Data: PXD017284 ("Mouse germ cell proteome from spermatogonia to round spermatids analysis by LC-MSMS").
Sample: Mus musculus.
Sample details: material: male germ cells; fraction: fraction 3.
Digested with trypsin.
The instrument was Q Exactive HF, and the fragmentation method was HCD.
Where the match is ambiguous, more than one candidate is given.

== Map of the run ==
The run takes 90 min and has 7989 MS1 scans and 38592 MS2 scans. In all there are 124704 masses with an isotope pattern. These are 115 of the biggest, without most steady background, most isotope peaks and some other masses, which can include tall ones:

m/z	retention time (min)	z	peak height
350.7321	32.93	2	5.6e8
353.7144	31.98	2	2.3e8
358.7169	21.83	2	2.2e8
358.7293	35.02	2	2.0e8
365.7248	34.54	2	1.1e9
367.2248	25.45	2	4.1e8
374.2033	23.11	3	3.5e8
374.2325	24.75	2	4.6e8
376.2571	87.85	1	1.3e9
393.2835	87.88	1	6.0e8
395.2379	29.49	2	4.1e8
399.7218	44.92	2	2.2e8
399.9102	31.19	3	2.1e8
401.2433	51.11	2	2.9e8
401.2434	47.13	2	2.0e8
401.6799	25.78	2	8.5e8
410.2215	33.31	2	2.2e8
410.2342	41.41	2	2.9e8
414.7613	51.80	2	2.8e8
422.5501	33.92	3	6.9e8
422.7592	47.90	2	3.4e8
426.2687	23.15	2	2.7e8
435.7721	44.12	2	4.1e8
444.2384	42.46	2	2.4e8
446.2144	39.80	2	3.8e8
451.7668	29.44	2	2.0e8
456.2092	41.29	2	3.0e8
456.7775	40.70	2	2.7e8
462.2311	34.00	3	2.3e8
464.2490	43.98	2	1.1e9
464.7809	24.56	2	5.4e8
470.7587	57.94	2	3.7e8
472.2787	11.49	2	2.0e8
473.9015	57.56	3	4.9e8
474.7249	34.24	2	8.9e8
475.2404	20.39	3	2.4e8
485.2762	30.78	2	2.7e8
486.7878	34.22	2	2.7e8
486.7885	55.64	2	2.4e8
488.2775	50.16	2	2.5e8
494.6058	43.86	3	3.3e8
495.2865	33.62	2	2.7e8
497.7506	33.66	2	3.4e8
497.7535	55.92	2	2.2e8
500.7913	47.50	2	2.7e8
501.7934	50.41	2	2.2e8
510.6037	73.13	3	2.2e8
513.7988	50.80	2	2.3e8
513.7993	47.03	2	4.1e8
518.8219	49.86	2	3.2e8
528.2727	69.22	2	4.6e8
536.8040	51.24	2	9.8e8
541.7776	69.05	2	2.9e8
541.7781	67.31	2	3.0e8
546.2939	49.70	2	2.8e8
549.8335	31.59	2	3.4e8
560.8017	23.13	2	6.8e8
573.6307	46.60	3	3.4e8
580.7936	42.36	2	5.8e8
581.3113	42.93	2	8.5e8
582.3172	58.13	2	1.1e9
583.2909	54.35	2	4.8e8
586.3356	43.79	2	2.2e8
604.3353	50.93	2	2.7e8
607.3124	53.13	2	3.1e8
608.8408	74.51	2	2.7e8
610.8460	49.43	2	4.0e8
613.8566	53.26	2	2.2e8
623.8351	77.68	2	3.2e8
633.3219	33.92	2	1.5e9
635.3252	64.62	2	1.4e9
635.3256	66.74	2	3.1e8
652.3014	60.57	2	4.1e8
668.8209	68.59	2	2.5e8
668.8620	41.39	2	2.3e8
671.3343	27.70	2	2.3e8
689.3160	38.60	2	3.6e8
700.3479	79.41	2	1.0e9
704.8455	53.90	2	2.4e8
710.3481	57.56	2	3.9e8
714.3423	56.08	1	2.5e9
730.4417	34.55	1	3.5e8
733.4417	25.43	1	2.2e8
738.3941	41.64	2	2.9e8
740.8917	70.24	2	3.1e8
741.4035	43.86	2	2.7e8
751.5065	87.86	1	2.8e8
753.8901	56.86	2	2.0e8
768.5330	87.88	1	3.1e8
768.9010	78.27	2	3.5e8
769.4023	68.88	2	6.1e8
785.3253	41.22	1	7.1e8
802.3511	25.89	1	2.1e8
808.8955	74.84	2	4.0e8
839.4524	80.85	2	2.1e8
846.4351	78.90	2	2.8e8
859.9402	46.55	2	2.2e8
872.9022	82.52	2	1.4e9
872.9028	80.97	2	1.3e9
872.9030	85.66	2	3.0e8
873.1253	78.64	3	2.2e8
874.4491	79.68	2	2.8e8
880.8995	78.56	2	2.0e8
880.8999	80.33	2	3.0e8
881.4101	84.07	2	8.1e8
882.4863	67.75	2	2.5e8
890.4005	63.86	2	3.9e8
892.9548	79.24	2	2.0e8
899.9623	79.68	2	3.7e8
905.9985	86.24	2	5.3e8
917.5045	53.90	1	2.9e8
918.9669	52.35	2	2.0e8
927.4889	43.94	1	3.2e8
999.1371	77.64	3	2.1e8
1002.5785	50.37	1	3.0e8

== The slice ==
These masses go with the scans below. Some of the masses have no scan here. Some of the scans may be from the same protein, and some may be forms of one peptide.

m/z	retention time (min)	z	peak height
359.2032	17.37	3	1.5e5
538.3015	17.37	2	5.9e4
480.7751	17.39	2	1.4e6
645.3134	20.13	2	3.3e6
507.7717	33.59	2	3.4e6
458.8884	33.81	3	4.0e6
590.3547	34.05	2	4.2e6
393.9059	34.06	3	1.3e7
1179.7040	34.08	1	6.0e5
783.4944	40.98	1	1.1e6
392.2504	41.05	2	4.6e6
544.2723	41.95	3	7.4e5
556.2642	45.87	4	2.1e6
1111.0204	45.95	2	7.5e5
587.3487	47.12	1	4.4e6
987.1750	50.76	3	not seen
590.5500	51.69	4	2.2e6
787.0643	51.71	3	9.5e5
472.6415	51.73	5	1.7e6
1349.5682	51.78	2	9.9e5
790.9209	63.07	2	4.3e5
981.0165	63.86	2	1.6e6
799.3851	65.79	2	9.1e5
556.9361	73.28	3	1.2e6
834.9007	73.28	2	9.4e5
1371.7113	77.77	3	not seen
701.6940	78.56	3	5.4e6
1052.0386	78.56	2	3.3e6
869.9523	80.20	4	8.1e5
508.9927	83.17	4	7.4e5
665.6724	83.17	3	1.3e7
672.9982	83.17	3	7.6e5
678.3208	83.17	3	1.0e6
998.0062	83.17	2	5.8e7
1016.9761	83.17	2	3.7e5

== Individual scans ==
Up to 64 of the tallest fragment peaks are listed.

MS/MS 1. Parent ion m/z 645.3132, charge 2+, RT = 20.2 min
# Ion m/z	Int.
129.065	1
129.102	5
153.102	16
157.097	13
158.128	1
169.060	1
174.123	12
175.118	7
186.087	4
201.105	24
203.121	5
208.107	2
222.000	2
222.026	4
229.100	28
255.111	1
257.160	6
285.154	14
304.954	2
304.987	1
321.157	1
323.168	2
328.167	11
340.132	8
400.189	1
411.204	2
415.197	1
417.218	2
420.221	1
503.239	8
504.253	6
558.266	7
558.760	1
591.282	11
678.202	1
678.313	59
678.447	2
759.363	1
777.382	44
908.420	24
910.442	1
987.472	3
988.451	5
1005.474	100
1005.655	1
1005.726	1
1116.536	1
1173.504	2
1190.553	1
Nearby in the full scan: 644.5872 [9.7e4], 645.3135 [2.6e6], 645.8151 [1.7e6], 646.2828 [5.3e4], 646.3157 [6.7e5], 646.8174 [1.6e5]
Top hit: VGQPMVSSSNQR [99%]
Source protein: Multiple ankyrin repeats single KH domain binding protein 3 (Maskbp3, F6RUI8)
Fragment annotation: 175.118 = y1, 417.218 = y3, 504.253 = y4, 591.282 = y5, 678.313 = y6, 777.382 = y7, 908.420 = y8, 1005.474 = y9, 503.239 = y9^2, 1190.553 = y11, 157.097 = b2, 285.154 = b3, 400.189 = y3-17, 759.363 = y7-18, 988.451 = y9-17, 558.266 = y10-18^2, 558.760 = y10-17^2, 129.102 = a2, 257.160 = a3, 186.087 = int. GQ, 201.105 = int. PM-28, 229.100 = int. PM, 328.167 = int. PMV, 415.197 = int. PMVS

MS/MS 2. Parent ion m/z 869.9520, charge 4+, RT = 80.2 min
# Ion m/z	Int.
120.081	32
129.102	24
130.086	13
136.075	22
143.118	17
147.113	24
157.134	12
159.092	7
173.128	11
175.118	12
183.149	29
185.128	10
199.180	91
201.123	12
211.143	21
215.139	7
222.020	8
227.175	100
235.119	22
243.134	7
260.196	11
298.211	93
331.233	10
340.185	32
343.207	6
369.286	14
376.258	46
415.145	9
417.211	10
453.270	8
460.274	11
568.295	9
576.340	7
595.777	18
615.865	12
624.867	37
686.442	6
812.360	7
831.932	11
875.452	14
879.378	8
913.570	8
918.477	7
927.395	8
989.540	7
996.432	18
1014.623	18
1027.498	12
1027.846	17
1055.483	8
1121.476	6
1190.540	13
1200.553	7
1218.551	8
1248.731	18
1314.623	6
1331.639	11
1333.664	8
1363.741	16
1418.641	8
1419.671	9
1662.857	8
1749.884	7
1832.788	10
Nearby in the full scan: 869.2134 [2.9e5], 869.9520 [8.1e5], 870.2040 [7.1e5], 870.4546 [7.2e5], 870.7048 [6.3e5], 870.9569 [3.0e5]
Top hit: LIAVPLEIDEDDKYISPSDDPHTNLLIEAIK [99%]
Source protein: Intraflagellar transport protein 88 homolog (Ift88, Q61371)
Fragment annotation: 147.113 = y1, 260.196 = y2, 331.233 = y3, 460.274 = y4, 686.442 = y6, 913.570 = y8, 1014.623 = y9, 576.340 = y10^2, 1248.731 = y11, 624.867 = y11^2, 1363.741 = y12, 1662.857 = y15, 831.932 = y15^2, 1749.884 = y16, 875.452 = y16^2, 1314.623 = y23^2, 1027.498 = y27^3, 227.175 = b2, 298.211 = b3, 129.102 = y1-18, 130.086 = y1-17, 615.865 = y11-18^2, 199.180 = a2, 157.134 = int. IA-28, 173.128 = int. IS-28, 183.149 = int. PL-28, 185.128 = int. IA, 201.123 = int. IS, 211.143 = int. PL, 215.139 = int. LE-28, 235.119 = int. PH, 243.134 = int. LE, 340.185 = int. PLE, 415.145 = int. PSDD, 453.270 = int. PLEI, 568.295 = int. PLEID, 136.075 = immonium Y

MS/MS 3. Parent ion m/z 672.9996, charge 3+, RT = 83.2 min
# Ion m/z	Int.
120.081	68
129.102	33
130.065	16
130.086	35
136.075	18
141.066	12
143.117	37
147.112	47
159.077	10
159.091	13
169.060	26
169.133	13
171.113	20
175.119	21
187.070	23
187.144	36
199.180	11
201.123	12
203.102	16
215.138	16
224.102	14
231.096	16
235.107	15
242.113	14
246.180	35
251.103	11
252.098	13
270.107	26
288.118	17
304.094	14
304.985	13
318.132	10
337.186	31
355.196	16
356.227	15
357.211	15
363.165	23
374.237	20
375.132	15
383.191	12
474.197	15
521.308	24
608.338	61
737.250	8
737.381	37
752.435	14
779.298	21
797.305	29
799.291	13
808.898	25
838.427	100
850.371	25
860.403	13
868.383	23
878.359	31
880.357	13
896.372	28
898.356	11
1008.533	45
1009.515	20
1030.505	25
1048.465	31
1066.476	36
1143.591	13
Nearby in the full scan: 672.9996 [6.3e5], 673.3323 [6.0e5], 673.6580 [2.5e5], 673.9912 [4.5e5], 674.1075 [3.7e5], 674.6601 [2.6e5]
Top hit: EGTIGDMAVLGITESFQVK plus a sodium ion in place of a proton (+21.982 Da), site not determined [90%]
Source protein: T-complex protein 1 subunit beta (Cct2, P80314)
Fragment annotation: 147.112 = y1, 246.180 = y2, 374.237 = y3, 521.308 = y4, 608.338 = y5, 737.381 = y6, 838.427 = y7, 1008.533 = y9, 808.898 = y15^2, 187.070 = b2, 288.118 = b3, 797.305 = b8, 896.372 = b9, 1066.476 = b11, 129.102 = y1-18, 130.086 = y1-17, 356.227 = y3-18, 357.211 = y3-17, 169.060 = b2-18, 270.107 = b3-18, 383.191 = b4-18, 779.298 = b8-18, 878.359 = b9-18, 1048.465 = b11-18, 159.077 = a2, 868.383 = a9, 143.117 = int. IG-28, 171.113 = int. IG, 187.144 = int. TI-28, 203.102 = int. TE-28, 215.138 = int. TI, 231.096 = int. TE, 235.107 = int. SF, 363.165 = int. SFQ, 120.081 = immonium F

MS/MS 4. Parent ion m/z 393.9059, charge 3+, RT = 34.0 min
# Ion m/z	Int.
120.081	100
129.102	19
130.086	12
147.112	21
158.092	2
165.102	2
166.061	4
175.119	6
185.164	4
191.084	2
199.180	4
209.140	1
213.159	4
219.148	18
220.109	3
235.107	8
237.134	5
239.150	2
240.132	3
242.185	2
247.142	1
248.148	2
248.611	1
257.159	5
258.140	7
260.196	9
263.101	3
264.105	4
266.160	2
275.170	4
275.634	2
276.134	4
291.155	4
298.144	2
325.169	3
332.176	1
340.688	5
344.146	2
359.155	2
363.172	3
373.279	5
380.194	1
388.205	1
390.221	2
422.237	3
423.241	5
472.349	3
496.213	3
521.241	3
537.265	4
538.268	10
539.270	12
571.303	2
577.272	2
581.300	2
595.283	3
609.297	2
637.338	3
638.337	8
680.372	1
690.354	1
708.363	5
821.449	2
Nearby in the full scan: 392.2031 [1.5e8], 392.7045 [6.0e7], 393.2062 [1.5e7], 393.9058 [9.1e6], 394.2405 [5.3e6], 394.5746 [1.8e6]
Top hit: VHKDDLVLLK [99%]
Source protein: Syntaxin-17 (Stx17, Q9D0I4)
Fragment annotation: 147.112 = y1, 260.196 = y2, 373.279 = y3, 472.349 = y4, 237.134 = b2, 595.283 = b5, 298.144 = b5^2, 708.363 = b6, 129.102 = y1-18, 130.086 = y1-17, 242.185 = y2-18, 577.272 = b5-18, 690.354 = b6-18, 209.140 = a2, 680.372 = a6

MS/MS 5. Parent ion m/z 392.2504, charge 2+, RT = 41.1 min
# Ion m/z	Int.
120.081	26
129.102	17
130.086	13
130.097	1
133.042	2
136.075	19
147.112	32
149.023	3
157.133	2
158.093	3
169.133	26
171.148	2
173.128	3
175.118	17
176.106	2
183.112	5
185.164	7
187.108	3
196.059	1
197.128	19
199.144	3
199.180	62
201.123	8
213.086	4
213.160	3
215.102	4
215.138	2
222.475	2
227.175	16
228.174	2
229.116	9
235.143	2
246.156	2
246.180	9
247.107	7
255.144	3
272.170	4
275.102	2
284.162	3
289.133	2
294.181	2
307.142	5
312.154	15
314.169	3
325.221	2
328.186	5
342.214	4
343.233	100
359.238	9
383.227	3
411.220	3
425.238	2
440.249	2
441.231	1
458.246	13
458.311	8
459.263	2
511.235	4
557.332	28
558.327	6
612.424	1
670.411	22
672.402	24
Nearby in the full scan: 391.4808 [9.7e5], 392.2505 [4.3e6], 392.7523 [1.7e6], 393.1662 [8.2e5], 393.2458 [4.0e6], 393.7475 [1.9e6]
Top hit: LLVDPVK [95%]
Source protein: Double-strand-break repair protein rad21-like protein 1 (Rad21l1, A2AU37)
Fragment annotation: 147.112 = y1, 246.180 = y2, 343.233 = y3, 557.332 = y5, 670.411 = y6, 227.175 = b2, 129.102 = y1-18, 130.086 = y1-17, 325.221 = y3-18, 440.249 = y4-18, 441.231 = y4-17, 199.180 = a2, 169.133 = int. PV-28, 185.164 = int. LV-28, 187.108 = int. VD-28, 197.128 = int. PV, 213.086 = int. DP, 213.160 = int. LV, 215.102 = int. VD, 312.154 = int. VDP, 328.186 = int. LVD, 411.220 = int. VDPV, 425.238 = int. LVDP

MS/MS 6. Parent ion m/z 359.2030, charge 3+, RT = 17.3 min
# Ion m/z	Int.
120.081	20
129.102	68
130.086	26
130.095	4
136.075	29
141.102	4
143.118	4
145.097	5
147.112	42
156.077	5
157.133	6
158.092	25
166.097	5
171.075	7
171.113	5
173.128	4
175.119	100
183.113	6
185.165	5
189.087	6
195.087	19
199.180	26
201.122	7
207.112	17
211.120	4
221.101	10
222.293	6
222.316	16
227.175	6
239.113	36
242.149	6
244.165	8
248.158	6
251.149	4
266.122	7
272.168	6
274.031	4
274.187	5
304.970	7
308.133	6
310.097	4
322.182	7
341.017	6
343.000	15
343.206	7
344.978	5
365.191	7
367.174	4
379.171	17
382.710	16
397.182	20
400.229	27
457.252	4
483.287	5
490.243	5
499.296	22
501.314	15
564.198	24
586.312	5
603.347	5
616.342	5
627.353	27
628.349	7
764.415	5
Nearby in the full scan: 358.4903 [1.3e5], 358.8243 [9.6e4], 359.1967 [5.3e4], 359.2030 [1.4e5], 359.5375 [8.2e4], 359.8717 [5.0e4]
Top hit: IPTHQVGPAR [99%]
Source protein: Tastin (Troap, B7ZNG4)
Fragment annotation: 175.119 = y1, 343.206 = y3, 400.229 = y4, 499.296 = y5, 627.353 = y6, 764.415 = y7, 382.710 = y7^2, 158.092 = y1-17, 365.191 = int. HQV

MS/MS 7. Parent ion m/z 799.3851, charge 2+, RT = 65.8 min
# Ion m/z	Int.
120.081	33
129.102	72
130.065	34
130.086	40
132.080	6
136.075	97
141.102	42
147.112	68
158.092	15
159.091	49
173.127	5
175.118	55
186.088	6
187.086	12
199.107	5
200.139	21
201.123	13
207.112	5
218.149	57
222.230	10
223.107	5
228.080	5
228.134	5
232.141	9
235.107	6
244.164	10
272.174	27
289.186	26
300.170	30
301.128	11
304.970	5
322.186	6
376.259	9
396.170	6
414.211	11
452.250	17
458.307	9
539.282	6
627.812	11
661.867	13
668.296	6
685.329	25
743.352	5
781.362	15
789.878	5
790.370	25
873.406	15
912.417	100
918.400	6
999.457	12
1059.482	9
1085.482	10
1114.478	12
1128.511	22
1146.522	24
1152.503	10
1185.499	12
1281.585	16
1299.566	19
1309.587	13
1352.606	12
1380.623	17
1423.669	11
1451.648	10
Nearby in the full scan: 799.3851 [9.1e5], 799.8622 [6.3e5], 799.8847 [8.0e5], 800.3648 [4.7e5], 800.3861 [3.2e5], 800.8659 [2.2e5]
Top hit: LN[Deamidated]DRIEMWSYAAK [90%]
Source protein: Golgi apparatus protein 1 (Glg1, Q61543)
Fragment annotation: 147.112 = y1, 218.149 = y2, 289.186 = y3, 452.250 = y4, 539.282 = y5, 627.812 = y10^2, 685.329 = y11^2, 873.406 = b7, 1059.482 = b8, 1146.522 = b9, 1309.587 = b10, 1380.623 = b11, 1451.648 = b12, 129.102 = y1-18, 130.086 = y1-17, 200.139 = y2-18, 1128.511 = b9-18, 201.123 = a2, 1281.585 = a10, 1423.669 = a12, 790.370 = p-18^2, 207.112 = int. YA-28, 235.107 = int. YA, 136.075 = immonium Y, 159.091 = immonium W

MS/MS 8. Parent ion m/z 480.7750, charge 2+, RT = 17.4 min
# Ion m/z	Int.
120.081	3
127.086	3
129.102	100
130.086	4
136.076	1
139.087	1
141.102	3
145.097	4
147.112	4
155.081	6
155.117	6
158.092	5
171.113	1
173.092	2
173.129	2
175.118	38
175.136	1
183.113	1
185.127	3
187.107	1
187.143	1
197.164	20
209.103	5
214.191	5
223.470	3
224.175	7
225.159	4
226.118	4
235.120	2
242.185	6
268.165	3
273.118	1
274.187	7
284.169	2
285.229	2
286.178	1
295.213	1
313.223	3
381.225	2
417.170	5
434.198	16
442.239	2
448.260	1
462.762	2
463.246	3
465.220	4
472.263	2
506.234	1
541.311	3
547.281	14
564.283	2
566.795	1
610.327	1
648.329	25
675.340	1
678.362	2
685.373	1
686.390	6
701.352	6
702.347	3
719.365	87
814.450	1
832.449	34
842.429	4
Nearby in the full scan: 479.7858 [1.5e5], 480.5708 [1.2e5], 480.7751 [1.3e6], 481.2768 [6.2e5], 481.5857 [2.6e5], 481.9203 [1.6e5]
Top hit: KIATIGSDR [99%]
Source protein: Peptidylprolyl isomerase domain and WD repeat-containing protein 1 (Ppwd1, Q8CEC6)
Fragment annotation: 175.118 = y1, 434.198 = y4, 547.281 = y5, 648.329 = y6, 719.365 = y7, 832.449 = y8, 242.185 = b2, 313.223 = b3, 158.092 = y1-17, 273.118 = y2-17, 417.170 = y4-17, 701.352 = y7-18, 224.175 = b2-18, 225.159 = b2-17, 295.213 = b3-18, 214.191 = a2, 285.229 = a3, 472.263 = p-17^2, 145.097 = int. AT-28, 155.081 = int. AT-18, 171.113 = int. IG, 173.092 = int. AT, 185.127 = int. IA

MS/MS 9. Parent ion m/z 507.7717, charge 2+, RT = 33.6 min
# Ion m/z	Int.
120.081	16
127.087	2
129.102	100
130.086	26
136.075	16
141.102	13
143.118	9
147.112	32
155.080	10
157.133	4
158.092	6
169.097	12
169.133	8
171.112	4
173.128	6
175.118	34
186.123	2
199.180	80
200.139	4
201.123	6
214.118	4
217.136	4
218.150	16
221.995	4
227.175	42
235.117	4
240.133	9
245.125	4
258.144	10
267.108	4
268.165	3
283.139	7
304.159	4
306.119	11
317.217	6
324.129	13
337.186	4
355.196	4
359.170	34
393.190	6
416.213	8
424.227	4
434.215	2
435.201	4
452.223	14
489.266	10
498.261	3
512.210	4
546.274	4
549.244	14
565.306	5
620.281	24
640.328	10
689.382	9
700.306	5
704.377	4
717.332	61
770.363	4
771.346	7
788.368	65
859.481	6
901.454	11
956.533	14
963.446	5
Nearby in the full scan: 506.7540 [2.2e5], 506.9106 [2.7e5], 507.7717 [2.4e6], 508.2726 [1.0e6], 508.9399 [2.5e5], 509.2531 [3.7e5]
Top hit: IIAPANMER [90%]; IIASHTMNK [5%]
Fragment annotation for the first candidate: 175.118 = y1, 304.159 = y2, 435.201 = y3, 549.244 = y4, 620.281 = y5, 717.332 = y6, 359.170 = y6^2, 788.368 = y7, 901.454 = y8, 227.175 = b2, 158.092 = y1-17, 700.306 = y6-17, 770.363 = y7-18, 771.346 = y7-17, 199.180 = a2, 141.102 = int. AP-28, 169.097 = int. AP, 240.133 = int. APA, 283.139 = int. PAN

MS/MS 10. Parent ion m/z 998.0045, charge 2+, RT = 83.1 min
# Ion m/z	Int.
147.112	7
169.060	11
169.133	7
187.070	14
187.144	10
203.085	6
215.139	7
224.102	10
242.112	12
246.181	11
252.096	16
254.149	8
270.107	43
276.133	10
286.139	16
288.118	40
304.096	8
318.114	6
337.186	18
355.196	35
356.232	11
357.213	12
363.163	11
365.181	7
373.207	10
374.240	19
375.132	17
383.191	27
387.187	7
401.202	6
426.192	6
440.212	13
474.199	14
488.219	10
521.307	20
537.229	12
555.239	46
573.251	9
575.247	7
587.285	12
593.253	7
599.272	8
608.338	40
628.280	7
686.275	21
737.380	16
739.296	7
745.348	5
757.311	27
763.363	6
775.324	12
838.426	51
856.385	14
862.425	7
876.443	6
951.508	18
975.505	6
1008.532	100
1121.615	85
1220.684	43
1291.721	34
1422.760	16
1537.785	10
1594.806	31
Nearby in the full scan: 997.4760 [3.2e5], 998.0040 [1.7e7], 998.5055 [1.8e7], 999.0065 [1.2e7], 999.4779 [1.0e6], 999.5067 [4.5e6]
Compared with scan 3, the neutral mass is about 21.98 Da lighter. Recurring here: scan 3's y1, y2, y3, y4, y5, y6, y7 and y9. Moved by the same mass: that scan's b8 to 775.324.
Top hit: EGTIGDMAVLGITESFQVK [99%]
Source protein: T-complex protein 1 subunit beta (Cct2, P80314)
Fragment annotation: 147.112 = y1, 246.181 = y2, 374.240 = y3, 521.307 = y4, 608.338 = y5, 737.380 = y6, 838.426 = y7, 951.508 = y8, 1008.532 = y9, 1121.615 = y10, 1220.684 = y11, 1291.721 = y12, 1422.760 = y13, 1537.785 = y14, 1594.806 = y15, 187.070 = b2, 288.118 = b3, 401.202 = b4, 573.251 = b6, 775.324 = b8, 357.213 = y3-17, 169.060 = b2-18, 270.107 = b3-18, 383.191 = b4-18, 440.212 = b5-18, 555.239 = b6-18, 686.275 = b7-18, 757.311 = b8-18, 856.385 = b9-18, 373.207 = a4, 187.144 = int. TI-28, 203.085 = int. MA, 215.139 = int. TI, 276.133 = int. FQ, 286.139 = int. IGD, 304.096 = int. GDM, 363.163 = int. SFQ, 375.132 = int. GDMA, 387.187 = int. TIGD

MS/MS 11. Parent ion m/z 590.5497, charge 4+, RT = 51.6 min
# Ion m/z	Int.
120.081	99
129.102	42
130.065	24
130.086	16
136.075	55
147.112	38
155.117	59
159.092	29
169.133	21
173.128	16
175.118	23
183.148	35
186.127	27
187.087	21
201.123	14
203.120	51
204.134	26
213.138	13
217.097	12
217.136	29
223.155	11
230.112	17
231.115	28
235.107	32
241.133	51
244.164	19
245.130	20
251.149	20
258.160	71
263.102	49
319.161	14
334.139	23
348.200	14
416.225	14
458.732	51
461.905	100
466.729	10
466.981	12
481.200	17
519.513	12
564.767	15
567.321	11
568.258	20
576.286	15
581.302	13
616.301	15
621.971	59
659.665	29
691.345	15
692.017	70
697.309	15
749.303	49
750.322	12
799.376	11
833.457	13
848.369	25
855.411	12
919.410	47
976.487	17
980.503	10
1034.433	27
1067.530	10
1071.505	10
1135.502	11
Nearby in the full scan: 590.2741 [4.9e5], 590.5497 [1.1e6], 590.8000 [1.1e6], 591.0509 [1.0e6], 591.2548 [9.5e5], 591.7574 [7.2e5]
Top hit: WVPLHLDDVRPDSQERPGSR [90%]
Source protein: La ribonucleoprotein 1B (Larp1b, F6U5V1)
Fragment annotation: 175.118 = y1, 416.225 = y4, 458.732 = y8^2, 564.767 = y10^2, 461.905 = y12^3, 576.286 = y15^3, 621.971 = y16^3, 659.665 = y17^3, 692.017 = y18^3, 976.487 = b8, 855.411 = y15-17^2, 258.160 = a2, 348.200 = int. PLH, 481.200 = int. HLDD, 159.092 = immonium W

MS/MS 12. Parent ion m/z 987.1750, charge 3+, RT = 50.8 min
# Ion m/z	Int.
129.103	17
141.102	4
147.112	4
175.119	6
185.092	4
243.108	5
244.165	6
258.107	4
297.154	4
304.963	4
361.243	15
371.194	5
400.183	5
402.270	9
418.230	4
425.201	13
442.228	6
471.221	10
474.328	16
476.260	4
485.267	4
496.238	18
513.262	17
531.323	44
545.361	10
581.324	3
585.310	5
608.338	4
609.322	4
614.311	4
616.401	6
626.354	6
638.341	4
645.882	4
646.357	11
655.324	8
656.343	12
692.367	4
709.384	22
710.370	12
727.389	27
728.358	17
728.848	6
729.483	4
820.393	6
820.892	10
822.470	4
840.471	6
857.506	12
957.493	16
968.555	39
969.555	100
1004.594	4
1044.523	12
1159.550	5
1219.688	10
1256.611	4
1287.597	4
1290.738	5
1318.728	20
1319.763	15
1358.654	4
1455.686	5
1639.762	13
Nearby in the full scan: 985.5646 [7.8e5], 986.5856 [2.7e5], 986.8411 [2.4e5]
Top hit: KLPQHLSTVGTGVPSPAQDSPEAELSSPK via the M+2 peak [90%]
Source protein: La ribonucleoprotein 1B (Larp1b, F6U5V1)
Fragment annotation: 147.112 = y1, 244.165 = y2, 418.230 = y4, 531.323 = y5, 957.493 = y9, 1044.523 = y10, 1159.550 = y11, 1287.597 = y12, 1358.654 = y13, 1455.686 = y14, 728.358 = y14^2, 1639.762 = y16, 820.393 = y16^2, 1004.594 = b9, 1219.688 = b12, 1318.728 = b13, 129.103 = y1-18, 297.154 = int. PAQ, 476.260 = int. LPQH, 820.892 = y16^2 13C

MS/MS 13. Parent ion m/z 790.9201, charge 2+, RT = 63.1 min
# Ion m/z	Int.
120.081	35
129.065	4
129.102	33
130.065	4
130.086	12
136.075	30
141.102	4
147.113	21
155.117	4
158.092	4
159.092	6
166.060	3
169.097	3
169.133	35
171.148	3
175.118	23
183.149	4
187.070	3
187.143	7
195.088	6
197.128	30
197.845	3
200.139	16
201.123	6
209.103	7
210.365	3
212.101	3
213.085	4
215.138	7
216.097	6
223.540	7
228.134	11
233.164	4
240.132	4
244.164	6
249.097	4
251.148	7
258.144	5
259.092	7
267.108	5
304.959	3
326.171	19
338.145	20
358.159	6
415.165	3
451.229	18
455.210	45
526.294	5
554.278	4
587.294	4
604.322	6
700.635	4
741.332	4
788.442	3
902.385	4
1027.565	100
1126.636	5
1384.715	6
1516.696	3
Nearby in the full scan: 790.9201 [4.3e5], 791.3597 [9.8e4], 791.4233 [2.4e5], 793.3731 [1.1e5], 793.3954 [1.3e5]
Top hit: PVEEVPAAIAPFQGR [99%]
Source protein: Splicing factor 3B subunit 3 (Sf3b3, Q921M3)
Fragment annotation: 175.118 = y1, 604.322 = y5, 788.442 = y7, 1027.565 = y10, 1126.636 = y11, 1384.715 = y13, 197.128 = b2, 326.171 = b3, 455.210 = b4, 554.278 = b5, 158.092 = y1-17, 587.294 = y5-17, 169.133 = a2, 141.102 = int. PA-28, 169.097 = int. PA, 240.132 = int. PAA, 259.092 = int. EE, 358.159 = int. VEE, 120.081 = immonium F

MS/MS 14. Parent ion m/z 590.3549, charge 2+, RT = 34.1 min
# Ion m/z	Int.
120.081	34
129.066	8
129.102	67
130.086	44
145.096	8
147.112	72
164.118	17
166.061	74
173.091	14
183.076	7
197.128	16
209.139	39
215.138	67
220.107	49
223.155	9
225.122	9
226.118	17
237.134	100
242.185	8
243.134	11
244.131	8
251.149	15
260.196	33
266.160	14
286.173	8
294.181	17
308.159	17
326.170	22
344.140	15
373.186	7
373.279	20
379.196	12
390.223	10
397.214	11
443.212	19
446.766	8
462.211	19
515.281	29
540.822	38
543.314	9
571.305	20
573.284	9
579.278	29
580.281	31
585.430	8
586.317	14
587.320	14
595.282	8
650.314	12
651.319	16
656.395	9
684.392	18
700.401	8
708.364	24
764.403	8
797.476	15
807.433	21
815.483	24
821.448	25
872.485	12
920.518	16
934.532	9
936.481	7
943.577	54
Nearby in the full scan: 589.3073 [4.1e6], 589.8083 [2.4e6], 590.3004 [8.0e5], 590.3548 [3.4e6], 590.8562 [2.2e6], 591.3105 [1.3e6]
The same neutral mass as scan 4, at another charge and at about the same time. Shared peaks include scan 4's b2, b5, b6, y1, y2 and y3.
Top hit: VHKDDLVLLK [99%]
Source protein: Syntaxin-17 (Stx17, Q9D0I4)
Fragment annotation: 147.112 = y1, 260.196 = y2, 373.279 = y3, 585.430 = y5, 815.483 = y7, 943.577 = y8, 540.822 = y9^2, 237.134 = b2, 595.282 = b5, 708.364 = b6, 807.433 = b7, 920.518 = b8, 129.102 = y1-18, 130.086 = y1-17, 242.185 = y2-18, 797.476 = y7-18, 209.139 = a2, 443.212 = int. DDLV

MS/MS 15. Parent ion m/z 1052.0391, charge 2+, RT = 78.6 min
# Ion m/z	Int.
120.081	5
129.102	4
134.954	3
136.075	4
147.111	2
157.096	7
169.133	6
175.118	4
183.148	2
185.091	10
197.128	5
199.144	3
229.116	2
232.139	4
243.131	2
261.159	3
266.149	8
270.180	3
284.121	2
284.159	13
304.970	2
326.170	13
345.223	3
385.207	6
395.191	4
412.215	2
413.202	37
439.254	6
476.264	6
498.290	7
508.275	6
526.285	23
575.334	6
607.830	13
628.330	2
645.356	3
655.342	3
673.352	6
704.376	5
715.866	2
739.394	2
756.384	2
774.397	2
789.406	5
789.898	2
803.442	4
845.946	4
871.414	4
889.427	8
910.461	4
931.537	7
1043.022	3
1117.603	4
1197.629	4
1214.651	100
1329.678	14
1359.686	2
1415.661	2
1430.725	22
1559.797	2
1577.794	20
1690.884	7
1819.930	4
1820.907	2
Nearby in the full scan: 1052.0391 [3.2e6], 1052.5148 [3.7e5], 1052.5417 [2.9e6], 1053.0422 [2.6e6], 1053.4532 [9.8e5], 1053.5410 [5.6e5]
Top hit: SPVELFTDPGEKVEVMLGR [99%]
Source protein: RIKEN cDNA 1700013H16 gene (1700013H16Rik, Q9DAC5)
Fragment annotation: 175.118 = y1, 232.139 = y2, 345.223 = y3, 476.264 = y4, 575.334 = y5, 704.376 = y6, 803.442 = y7, 931.537 = y8, 1117.603 = y10, 1214.651 = y11, 607.830 = y11^2, 1329.678 = y12, 1430.725 = y13, 715.866 = y13^2, 1577.794 = y14, 789.406 = y14^2, 1690.884 = y15, 845.946 = y15^2, 1819.930 = y16, 910.461 = y16^2, 185.091 = b2, 284.159 = b3, 413.202 = b4, 526.285 = b5, 673.352 = b6, 774.397 = b7, 889.427 = b8, 1197.629 = y11-17, 1559.797 = y14-18, 266.149 = b3-18, 395.191 = b4-18, 508.275 = b5-18, 655.342 = b6-18, 756.384 = b7-18, 871.414 = b8-18, 157.096 = a2, 385.207 = a4, 498.290 = a5, 645.356 = a6, 169.133 = int. PV-28, 197.128 = int. PV, 229.116 = int. VE, 243.131 = int. EL, 261.159 = int. LF, 284.121 = int. PGE, 326.170 = int. PVE, 412.215 = int. PGEK, 439.254 = int. PVEL, 120.081 = immonium F

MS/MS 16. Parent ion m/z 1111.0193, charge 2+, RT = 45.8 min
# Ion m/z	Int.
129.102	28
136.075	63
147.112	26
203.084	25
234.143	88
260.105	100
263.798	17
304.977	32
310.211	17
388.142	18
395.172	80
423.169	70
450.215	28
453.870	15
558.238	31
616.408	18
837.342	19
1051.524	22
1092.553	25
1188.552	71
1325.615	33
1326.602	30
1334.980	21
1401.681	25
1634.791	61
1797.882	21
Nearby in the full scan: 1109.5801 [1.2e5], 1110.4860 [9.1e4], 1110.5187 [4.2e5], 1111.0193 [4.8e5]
Top hit: MAGYYPLVHHTLGSQDTDSK via the M+1 peak [99%]
Source protein: 5'-nucleotidase domain-containing protein 1 (Nt5dc1, Q8C5P5)
Fragment annotation: 147.112 = y1, 234.143 = y2, 450.215 = y4, 837.342 = y8, 1188.552 = y11, 1325.615 = y12, 1634.791 = y15, 1797.882 = y16, 203.084 = b2, 260.105 = b3, 423.169 = b4, 129.102 = y1-18, 395.172 = a4, 310.211 = int. PLV, 388.142 = int. GSQD, 136.075 = immonium Y

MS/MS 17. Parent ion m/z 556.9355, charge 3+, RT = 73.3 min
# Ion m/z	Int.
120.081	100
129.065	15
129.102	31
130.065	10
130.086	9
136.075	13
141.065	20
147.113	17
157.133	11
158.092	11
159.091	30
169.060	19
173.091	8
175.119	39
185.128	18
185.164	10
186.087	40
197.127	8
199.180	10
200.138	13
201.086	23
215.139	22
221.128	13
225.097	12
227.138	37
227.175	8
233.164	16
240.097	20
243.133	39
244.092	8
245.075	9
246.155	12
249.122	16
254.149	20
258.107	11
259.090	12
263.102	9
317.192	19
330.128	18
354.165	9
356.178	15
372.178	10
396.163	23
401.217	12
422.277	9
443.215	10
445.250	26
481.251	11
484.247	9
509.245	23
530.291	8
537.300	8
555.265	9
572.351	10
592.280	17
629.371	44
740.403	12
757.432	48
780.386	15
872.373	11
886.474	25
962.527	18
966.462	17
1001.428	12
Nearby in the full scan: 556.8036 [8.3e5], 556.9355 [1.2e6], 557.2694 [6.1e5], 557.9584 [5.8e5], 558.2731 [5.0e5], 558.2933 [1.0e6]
Top hit: ANLFEQWNEDFKK [90%]
Source protein: RIKEN cDNA 1700013H16 gene (1700013H16Rik, Q9DAC5)
Fragment annotation: 147.113 = y1, 422.277 = y3, 537.300 = y4, 780.386 = y6, 966.462 = y7, 186.087 = b2, 129.102 = y1-18, 130.086 = y1-17, 169.060 = b2-17, 158.092 = a2, 120.081 = immonium F, 159.091 = immonium W

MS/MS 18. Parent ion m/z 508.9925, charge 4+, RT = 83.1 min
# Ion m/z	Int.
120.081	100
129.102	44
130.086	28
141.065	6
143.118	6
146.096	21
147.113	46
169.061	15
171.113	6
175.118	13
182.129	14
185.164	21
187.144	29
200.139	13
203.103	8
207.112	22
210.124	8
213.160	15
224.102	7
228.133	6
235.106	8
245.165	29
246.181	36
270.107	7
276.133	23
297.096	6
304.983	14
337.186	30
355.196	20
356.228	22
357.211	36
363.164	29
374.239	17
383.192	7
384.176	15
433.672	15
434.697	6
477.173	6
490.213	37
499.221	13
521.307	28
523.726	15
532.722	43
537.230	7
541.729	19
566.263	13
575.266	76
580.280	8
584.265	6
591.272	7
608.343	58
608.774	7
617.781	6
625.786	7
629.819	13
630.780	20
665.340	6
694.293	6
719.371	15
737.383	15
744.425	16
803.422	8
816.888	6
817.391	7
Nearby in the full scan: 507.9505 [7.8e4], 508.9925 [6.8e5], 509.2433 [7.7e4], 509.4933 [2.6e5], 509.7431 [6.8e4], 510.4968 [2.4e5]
Against scan 10, this peptide measures about 37.95 Da heavier. The peaks in common include that scan's y1, y2, y3, y4 and y5.
Top hit: EGTIGDMAVLGITESFQVK plus a calcium ion in place of two protons (+37.947 Da), site not determined [90%]
Source protein: T-complex protein 1 subunit beta (Cct2, P80314)
Fragment annotation: 147.113 = y1, 246.181 = y2, 374.239 = y3, 521.307 = y4, 608.343 = y5, 580.280 = y10^2, 629.819 = y11^2, 665.340 = y12^2, 816.888 = y15^2, 129.102 = y1-18, 130.086 = y1-17, 356.228 = y3-18, 357.211 = y3-17, 169.061 = b2-18, 270.107 = b3-18, 383.192 = b4-18, 363.164 = int. SFQ, 120.081 = immonium F, 817.391 = y15^2 13C

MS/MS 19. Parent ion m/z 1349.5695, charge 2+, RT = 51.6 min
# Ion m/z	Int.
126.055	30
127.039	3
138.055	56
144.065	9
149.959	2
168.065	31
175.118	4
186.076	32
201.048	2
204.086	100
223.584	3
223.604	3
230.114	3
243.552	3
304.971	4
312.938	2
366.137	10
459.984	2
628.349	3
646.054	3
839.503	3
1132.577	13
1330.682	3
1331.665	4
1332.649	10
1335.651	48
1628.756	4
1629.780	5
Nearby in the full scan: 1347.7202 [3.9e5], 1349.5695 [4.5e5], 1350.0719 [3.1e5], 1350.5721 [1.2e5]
Top hit: unknown

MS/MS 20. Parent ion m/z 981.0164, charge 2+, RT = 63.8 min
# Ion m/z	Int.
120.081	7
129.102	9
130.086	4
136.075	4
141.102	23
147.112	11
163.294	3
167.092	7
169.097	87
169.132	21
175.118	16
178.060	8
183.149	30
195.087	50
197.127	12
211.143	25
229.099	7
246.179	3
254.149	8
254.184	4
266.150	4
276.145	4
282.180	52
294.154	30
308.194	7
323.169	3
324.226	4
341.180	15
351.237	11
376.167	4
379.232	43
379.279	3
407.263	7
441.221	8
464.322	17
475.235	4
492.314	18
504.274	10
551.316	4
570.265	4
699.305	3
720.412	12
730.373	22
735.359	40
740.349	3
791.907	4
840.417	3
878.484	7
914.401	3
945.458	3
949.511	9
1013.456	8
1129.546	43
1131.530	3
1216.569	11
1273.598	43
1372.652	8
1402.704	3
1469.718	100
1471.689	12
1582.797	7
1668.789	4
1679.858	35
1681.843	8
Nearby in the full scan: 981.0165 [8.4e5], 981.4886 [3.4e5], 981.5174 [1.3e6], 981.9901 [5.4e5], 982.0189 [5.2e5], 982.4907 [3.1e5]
Top hit: PALPLPVGSPSSQPESLER [99%]
Source protein: 2-(3-amino-3-carboxypropyl)histidine synthase subunit 2 (Dph2, Q9CR25)
Fragment annotation: 175.118 = y1, 504.274 = y4, 730.373 = y6, 945.458 = y8, 1129.546 = y10, 1216.569 = y11, 1273.598 = y12, 1372.652 = y13, 1469.718 = y14, 735.359 = y14^2, 1582.797 = y15, 791.907 = y15^2, 1679.858 = y16, 840.417 = y16^2, 169.097 = b2, 282.180 = b3, 379.232 = b4, 492.314 = b5, 141.102 = a2, 254.184 = a3, 351.237 = a4, 464.322 = a5, 169.132 = int. PV-28, 183.149 = int. LP-28, 197.127 = int. PV, 211.143 = int. LP, 254.149 = int. PVG, 308.194 = int. PLP, 324.226 = int. LPL, 341.180 = int. PVGS, 407.263 = int. PLPV, 551.316 = int. PLPVGS

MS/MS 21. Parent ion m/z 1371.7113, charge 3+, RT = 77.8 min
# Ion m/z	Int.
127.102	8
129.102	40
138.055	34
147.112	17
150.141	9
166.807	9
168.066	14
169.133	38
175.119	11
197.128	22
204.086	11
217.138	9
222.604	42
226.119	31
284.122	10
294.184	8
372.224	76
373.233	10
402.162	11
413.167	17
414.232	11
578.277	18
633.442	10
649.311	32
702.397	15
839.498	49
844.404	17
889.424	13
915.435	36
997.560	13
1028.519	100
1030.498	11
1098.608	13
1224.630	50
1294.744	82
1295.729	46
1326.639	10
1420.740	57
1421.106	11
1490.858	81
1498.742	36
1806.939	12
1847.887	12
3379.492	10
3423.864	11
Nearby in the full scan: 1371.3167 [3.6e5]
Top hit: no confident match

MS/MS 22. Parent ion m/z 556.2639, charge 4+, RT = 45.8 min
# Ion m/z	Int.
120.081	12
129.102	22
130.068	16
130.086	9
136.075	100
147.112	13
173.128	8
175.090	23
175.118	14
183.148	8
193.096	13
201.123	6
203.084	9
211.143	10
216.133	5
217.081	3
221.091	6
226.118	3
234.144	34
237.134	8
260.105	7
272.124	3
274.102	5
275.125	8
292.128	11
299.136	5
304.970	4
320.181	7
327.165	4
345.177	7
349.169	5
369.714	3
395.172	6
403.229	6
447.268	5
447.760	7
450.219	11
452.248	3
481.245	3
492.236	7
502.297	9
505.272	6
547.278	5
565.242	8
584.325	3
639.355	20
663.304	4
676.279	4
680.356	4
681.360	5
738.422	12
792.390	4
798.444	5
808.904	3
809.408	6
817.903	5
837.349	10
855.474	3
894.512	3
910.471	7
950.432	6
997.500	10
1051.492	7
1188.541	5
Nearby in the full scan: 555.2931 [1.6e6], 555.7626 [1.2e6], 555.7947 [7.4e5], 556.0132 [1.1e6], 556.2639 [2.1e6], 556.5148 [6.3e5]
Top hit: MAGYYPLVHHTLGSQDTDSK via the M+2 peak [99%]
Source protein: 5'-nucleotidase domain-containing protein 1 (Nt5dc1, Q8C5P5)
Fragment annotation: 147.112 = y1, 234.144 = y2, 349.169 = y3, 175.090 = y3^2, 450.219 = y4, 565.242 = y5, 837.349 = y8, 950.432 = y9, 1051.492 = y10, 1188.541 = y11, 663.304 = y12^2, 817.903 = y15^2, 203.084 = b2, 260.105 = b3, 129.102 = y1-18, 130.086 = y1-17, 216.133 = y2-18, 676.279 = y6-17, 808.904 = y15-18^2, 183.148 = int. PL-28, 193.096 = int. GY-28, 211.143 = int. PL, 217.081 = int. DT, 221.091 = int. GY, 237.134 = int. VH, 275.125 = int. HH, 292.128 = int. AGY, 447.268 = int. PLVH, 584.325 = int. PLVHH, 136.075 = immonium Y, 809.408 = y15-18^2 13C

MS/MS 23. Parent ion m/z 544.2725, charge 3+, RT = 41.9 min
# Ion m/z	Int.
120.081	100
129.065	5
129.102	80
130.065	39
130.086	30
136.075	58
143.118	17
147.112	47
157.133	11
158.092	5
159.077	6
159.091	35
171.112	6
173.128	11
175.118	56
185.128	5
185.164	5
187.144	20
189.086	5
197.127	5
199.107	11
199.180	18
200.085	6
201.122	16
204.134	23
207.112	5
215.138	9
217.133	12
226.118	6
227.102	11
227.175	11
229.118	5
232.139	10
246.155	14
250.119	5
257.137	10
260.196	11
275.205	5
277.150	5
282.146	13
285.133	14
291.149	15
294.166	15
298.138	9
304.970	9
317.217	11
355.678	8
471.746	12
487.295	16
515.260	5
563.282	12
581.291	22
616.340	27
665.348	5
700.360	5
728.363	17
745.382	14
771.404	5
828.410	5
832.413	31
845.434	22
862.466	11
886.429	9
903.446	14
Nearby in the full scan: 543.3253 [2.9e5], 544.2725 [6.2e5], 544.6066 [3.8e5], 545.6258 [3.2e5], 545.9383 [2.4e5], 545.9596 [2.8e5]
Top hit: RHWTFASEEQLAR [99%]
Source protein: Cyclin-H (Ccnh, Q61458)
Fragment annotation: 175.118 = y1, 246.155 = y2, 487.295 = y4, 616.340 = y5, 745.382 = y6, 832.413 = y7, 903.446 = y8, 294.166 = b2, 581.291 = b4, 291.149 = b4^2, 728.363 = b5, 886.429 = b7, 158.092 = y1-17, 563.282 = b4-18, 282.146 = b4-18^2, 355.678 = b5-18^2, 120.081 = immonium F, 159.091 = immonium W

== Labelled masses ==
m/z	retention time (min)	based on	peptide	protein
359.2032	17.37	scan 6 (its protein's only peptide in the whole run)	IPTHQVGPAR	Troap (rests on one peptide)
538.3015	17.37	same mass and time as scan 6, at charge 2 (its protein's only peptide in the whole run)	IPTHQVGPAR	Troap (rests on one peptide)
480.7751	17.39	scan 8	KIATIGSDR	Ppwd1
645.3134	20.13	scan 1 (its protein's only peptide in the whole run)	VGQPMVSSSNQR	Maskbp3 (rests on one peptide)
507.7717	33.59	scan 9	IIAPANMER	-
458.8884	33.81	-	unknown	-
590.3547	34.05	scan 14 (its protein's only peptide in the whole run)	VHKDDLVLLK	Stx17 (rests on one peptide)
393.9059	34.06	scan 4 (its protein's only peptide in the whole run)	VHKDDLVLLK	Stx17 (rests on one peptide)
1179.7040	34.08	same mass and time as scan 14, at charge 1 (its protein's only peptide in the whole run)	VHKDDLVLLK	Stx17 (rests on one peptide)
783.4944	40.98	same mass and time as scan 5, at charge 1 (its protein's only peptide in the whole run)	LLVDPVK	Rad21l1 (rests on one peptide)
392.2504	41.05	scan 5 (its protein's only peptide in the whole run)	LLVDPVK	Rad21l1 (rests on one peptide)
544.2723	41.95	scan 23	RHWTFASEEQLAR	Ccnh
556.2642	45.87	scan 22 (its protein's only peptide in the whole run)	MAGYYPLVHHTLGSQDTDSK via the M+2 peak	Nt5dc1 (rests on one peptide)
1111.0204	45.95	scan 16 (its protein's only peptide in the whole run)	MAGYYPLVHHTLGSQDTDSK via the M+1 peak	Nt5dc1 (rests on one peptide)
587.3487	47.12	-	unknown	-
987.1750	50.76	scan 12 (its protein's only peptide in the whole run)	KLPQHLSTVGTGVPSPAQDSPEAELSSPK via the M+2 peak	Larp1b (rests on one peptide)
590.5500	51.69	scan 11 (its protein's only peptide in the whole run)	WVPLHLDDVRPDSQERPGSR	Larp1b (rests on one peptide)
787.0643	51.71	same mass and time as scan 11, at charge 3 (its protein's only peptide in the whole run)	WVPLHLDDVRPDSQERPGSR	Larp1b (rests on one peptide)
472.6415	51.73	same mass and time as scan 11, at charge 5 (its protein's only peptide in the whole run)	WVPLHLDDVRPDSQERPGSR	Larp1b (rests on one peptide)
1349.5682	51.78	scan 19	unknown	-
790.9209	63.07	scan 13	PVEEVPAAIAPFQGR	Sf3b3
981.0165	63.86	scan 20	PALPLPVGSPSSQPESLER	Dph2
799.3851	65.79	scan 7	LN[Deamidated]DRIEMWSYAAK	Glg1
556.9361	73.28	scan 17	ANLFEQWNEDFKK	RIKEN cDNA 1700013H16 gene (Q9DAC5)
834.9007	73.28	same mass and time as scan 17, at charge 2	ANLFEQWNEDFKK	RIKEN cDNA 1700013H16 gene (Q9DAC5)
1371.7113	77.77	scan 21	unknown	-
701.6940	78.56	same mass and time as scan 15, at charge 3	SPVELFTDPGEKVEVMLGR	RIKEN cDNA 1700013H16 gene (Q9DAC5)
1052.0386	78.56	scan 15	SPVELFTDPGEKVEVMLGR	RIKEN cDNA 1700013H16 gene (Q9DAC5)
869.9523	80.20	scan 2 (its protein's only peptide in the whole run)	LIAVPLEIDEDDKYISPSDDPHTNLLIEAIK	Ift88 (rests on one peptide)
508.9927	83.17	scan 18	EGTIGDMAVLGITESFQVK with a calcium ion in place of two protons (+37.947 Da); the site is not settled	Cct2
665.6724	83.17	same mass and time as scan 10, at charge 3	EGTIGDMAVLGITESFQVK	Cct2
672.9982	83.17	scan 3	EGTIGDMAVLGITESFQVK with a sodium ion in place of a proton (+21.982 Da) (unlocalised)	Cct2
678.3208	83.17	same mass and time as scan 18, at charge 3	EGTIGDMAVLGITESFQVK and a calcium ion in place of two protons (+37.947 Da), position not fixed by the fragments	Cct2
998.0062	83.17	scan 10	EGTIGDMAVLGITESFQVK	Cct2
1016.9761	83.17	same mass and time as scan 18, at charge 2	EGTIGDMAVLGITESFQVK + a calcium ion in place of two protons (+37.947 Da) (site open)	Cct2

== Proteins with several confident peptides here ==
- Scans 11 and 12: 2 peptides of La ribonucleoprotein 1B (Larp1b, F6U5V1). These scans cover residues 158-186 and 284-303 of its 541 residues.
- Scans 15 and 17: 2 peptides of RIKEN cDNA 1700013H16 gene (1700013H16Rik, Q9DAC5). These scans cover residues 124-142 and 196-208 of its 291 residues.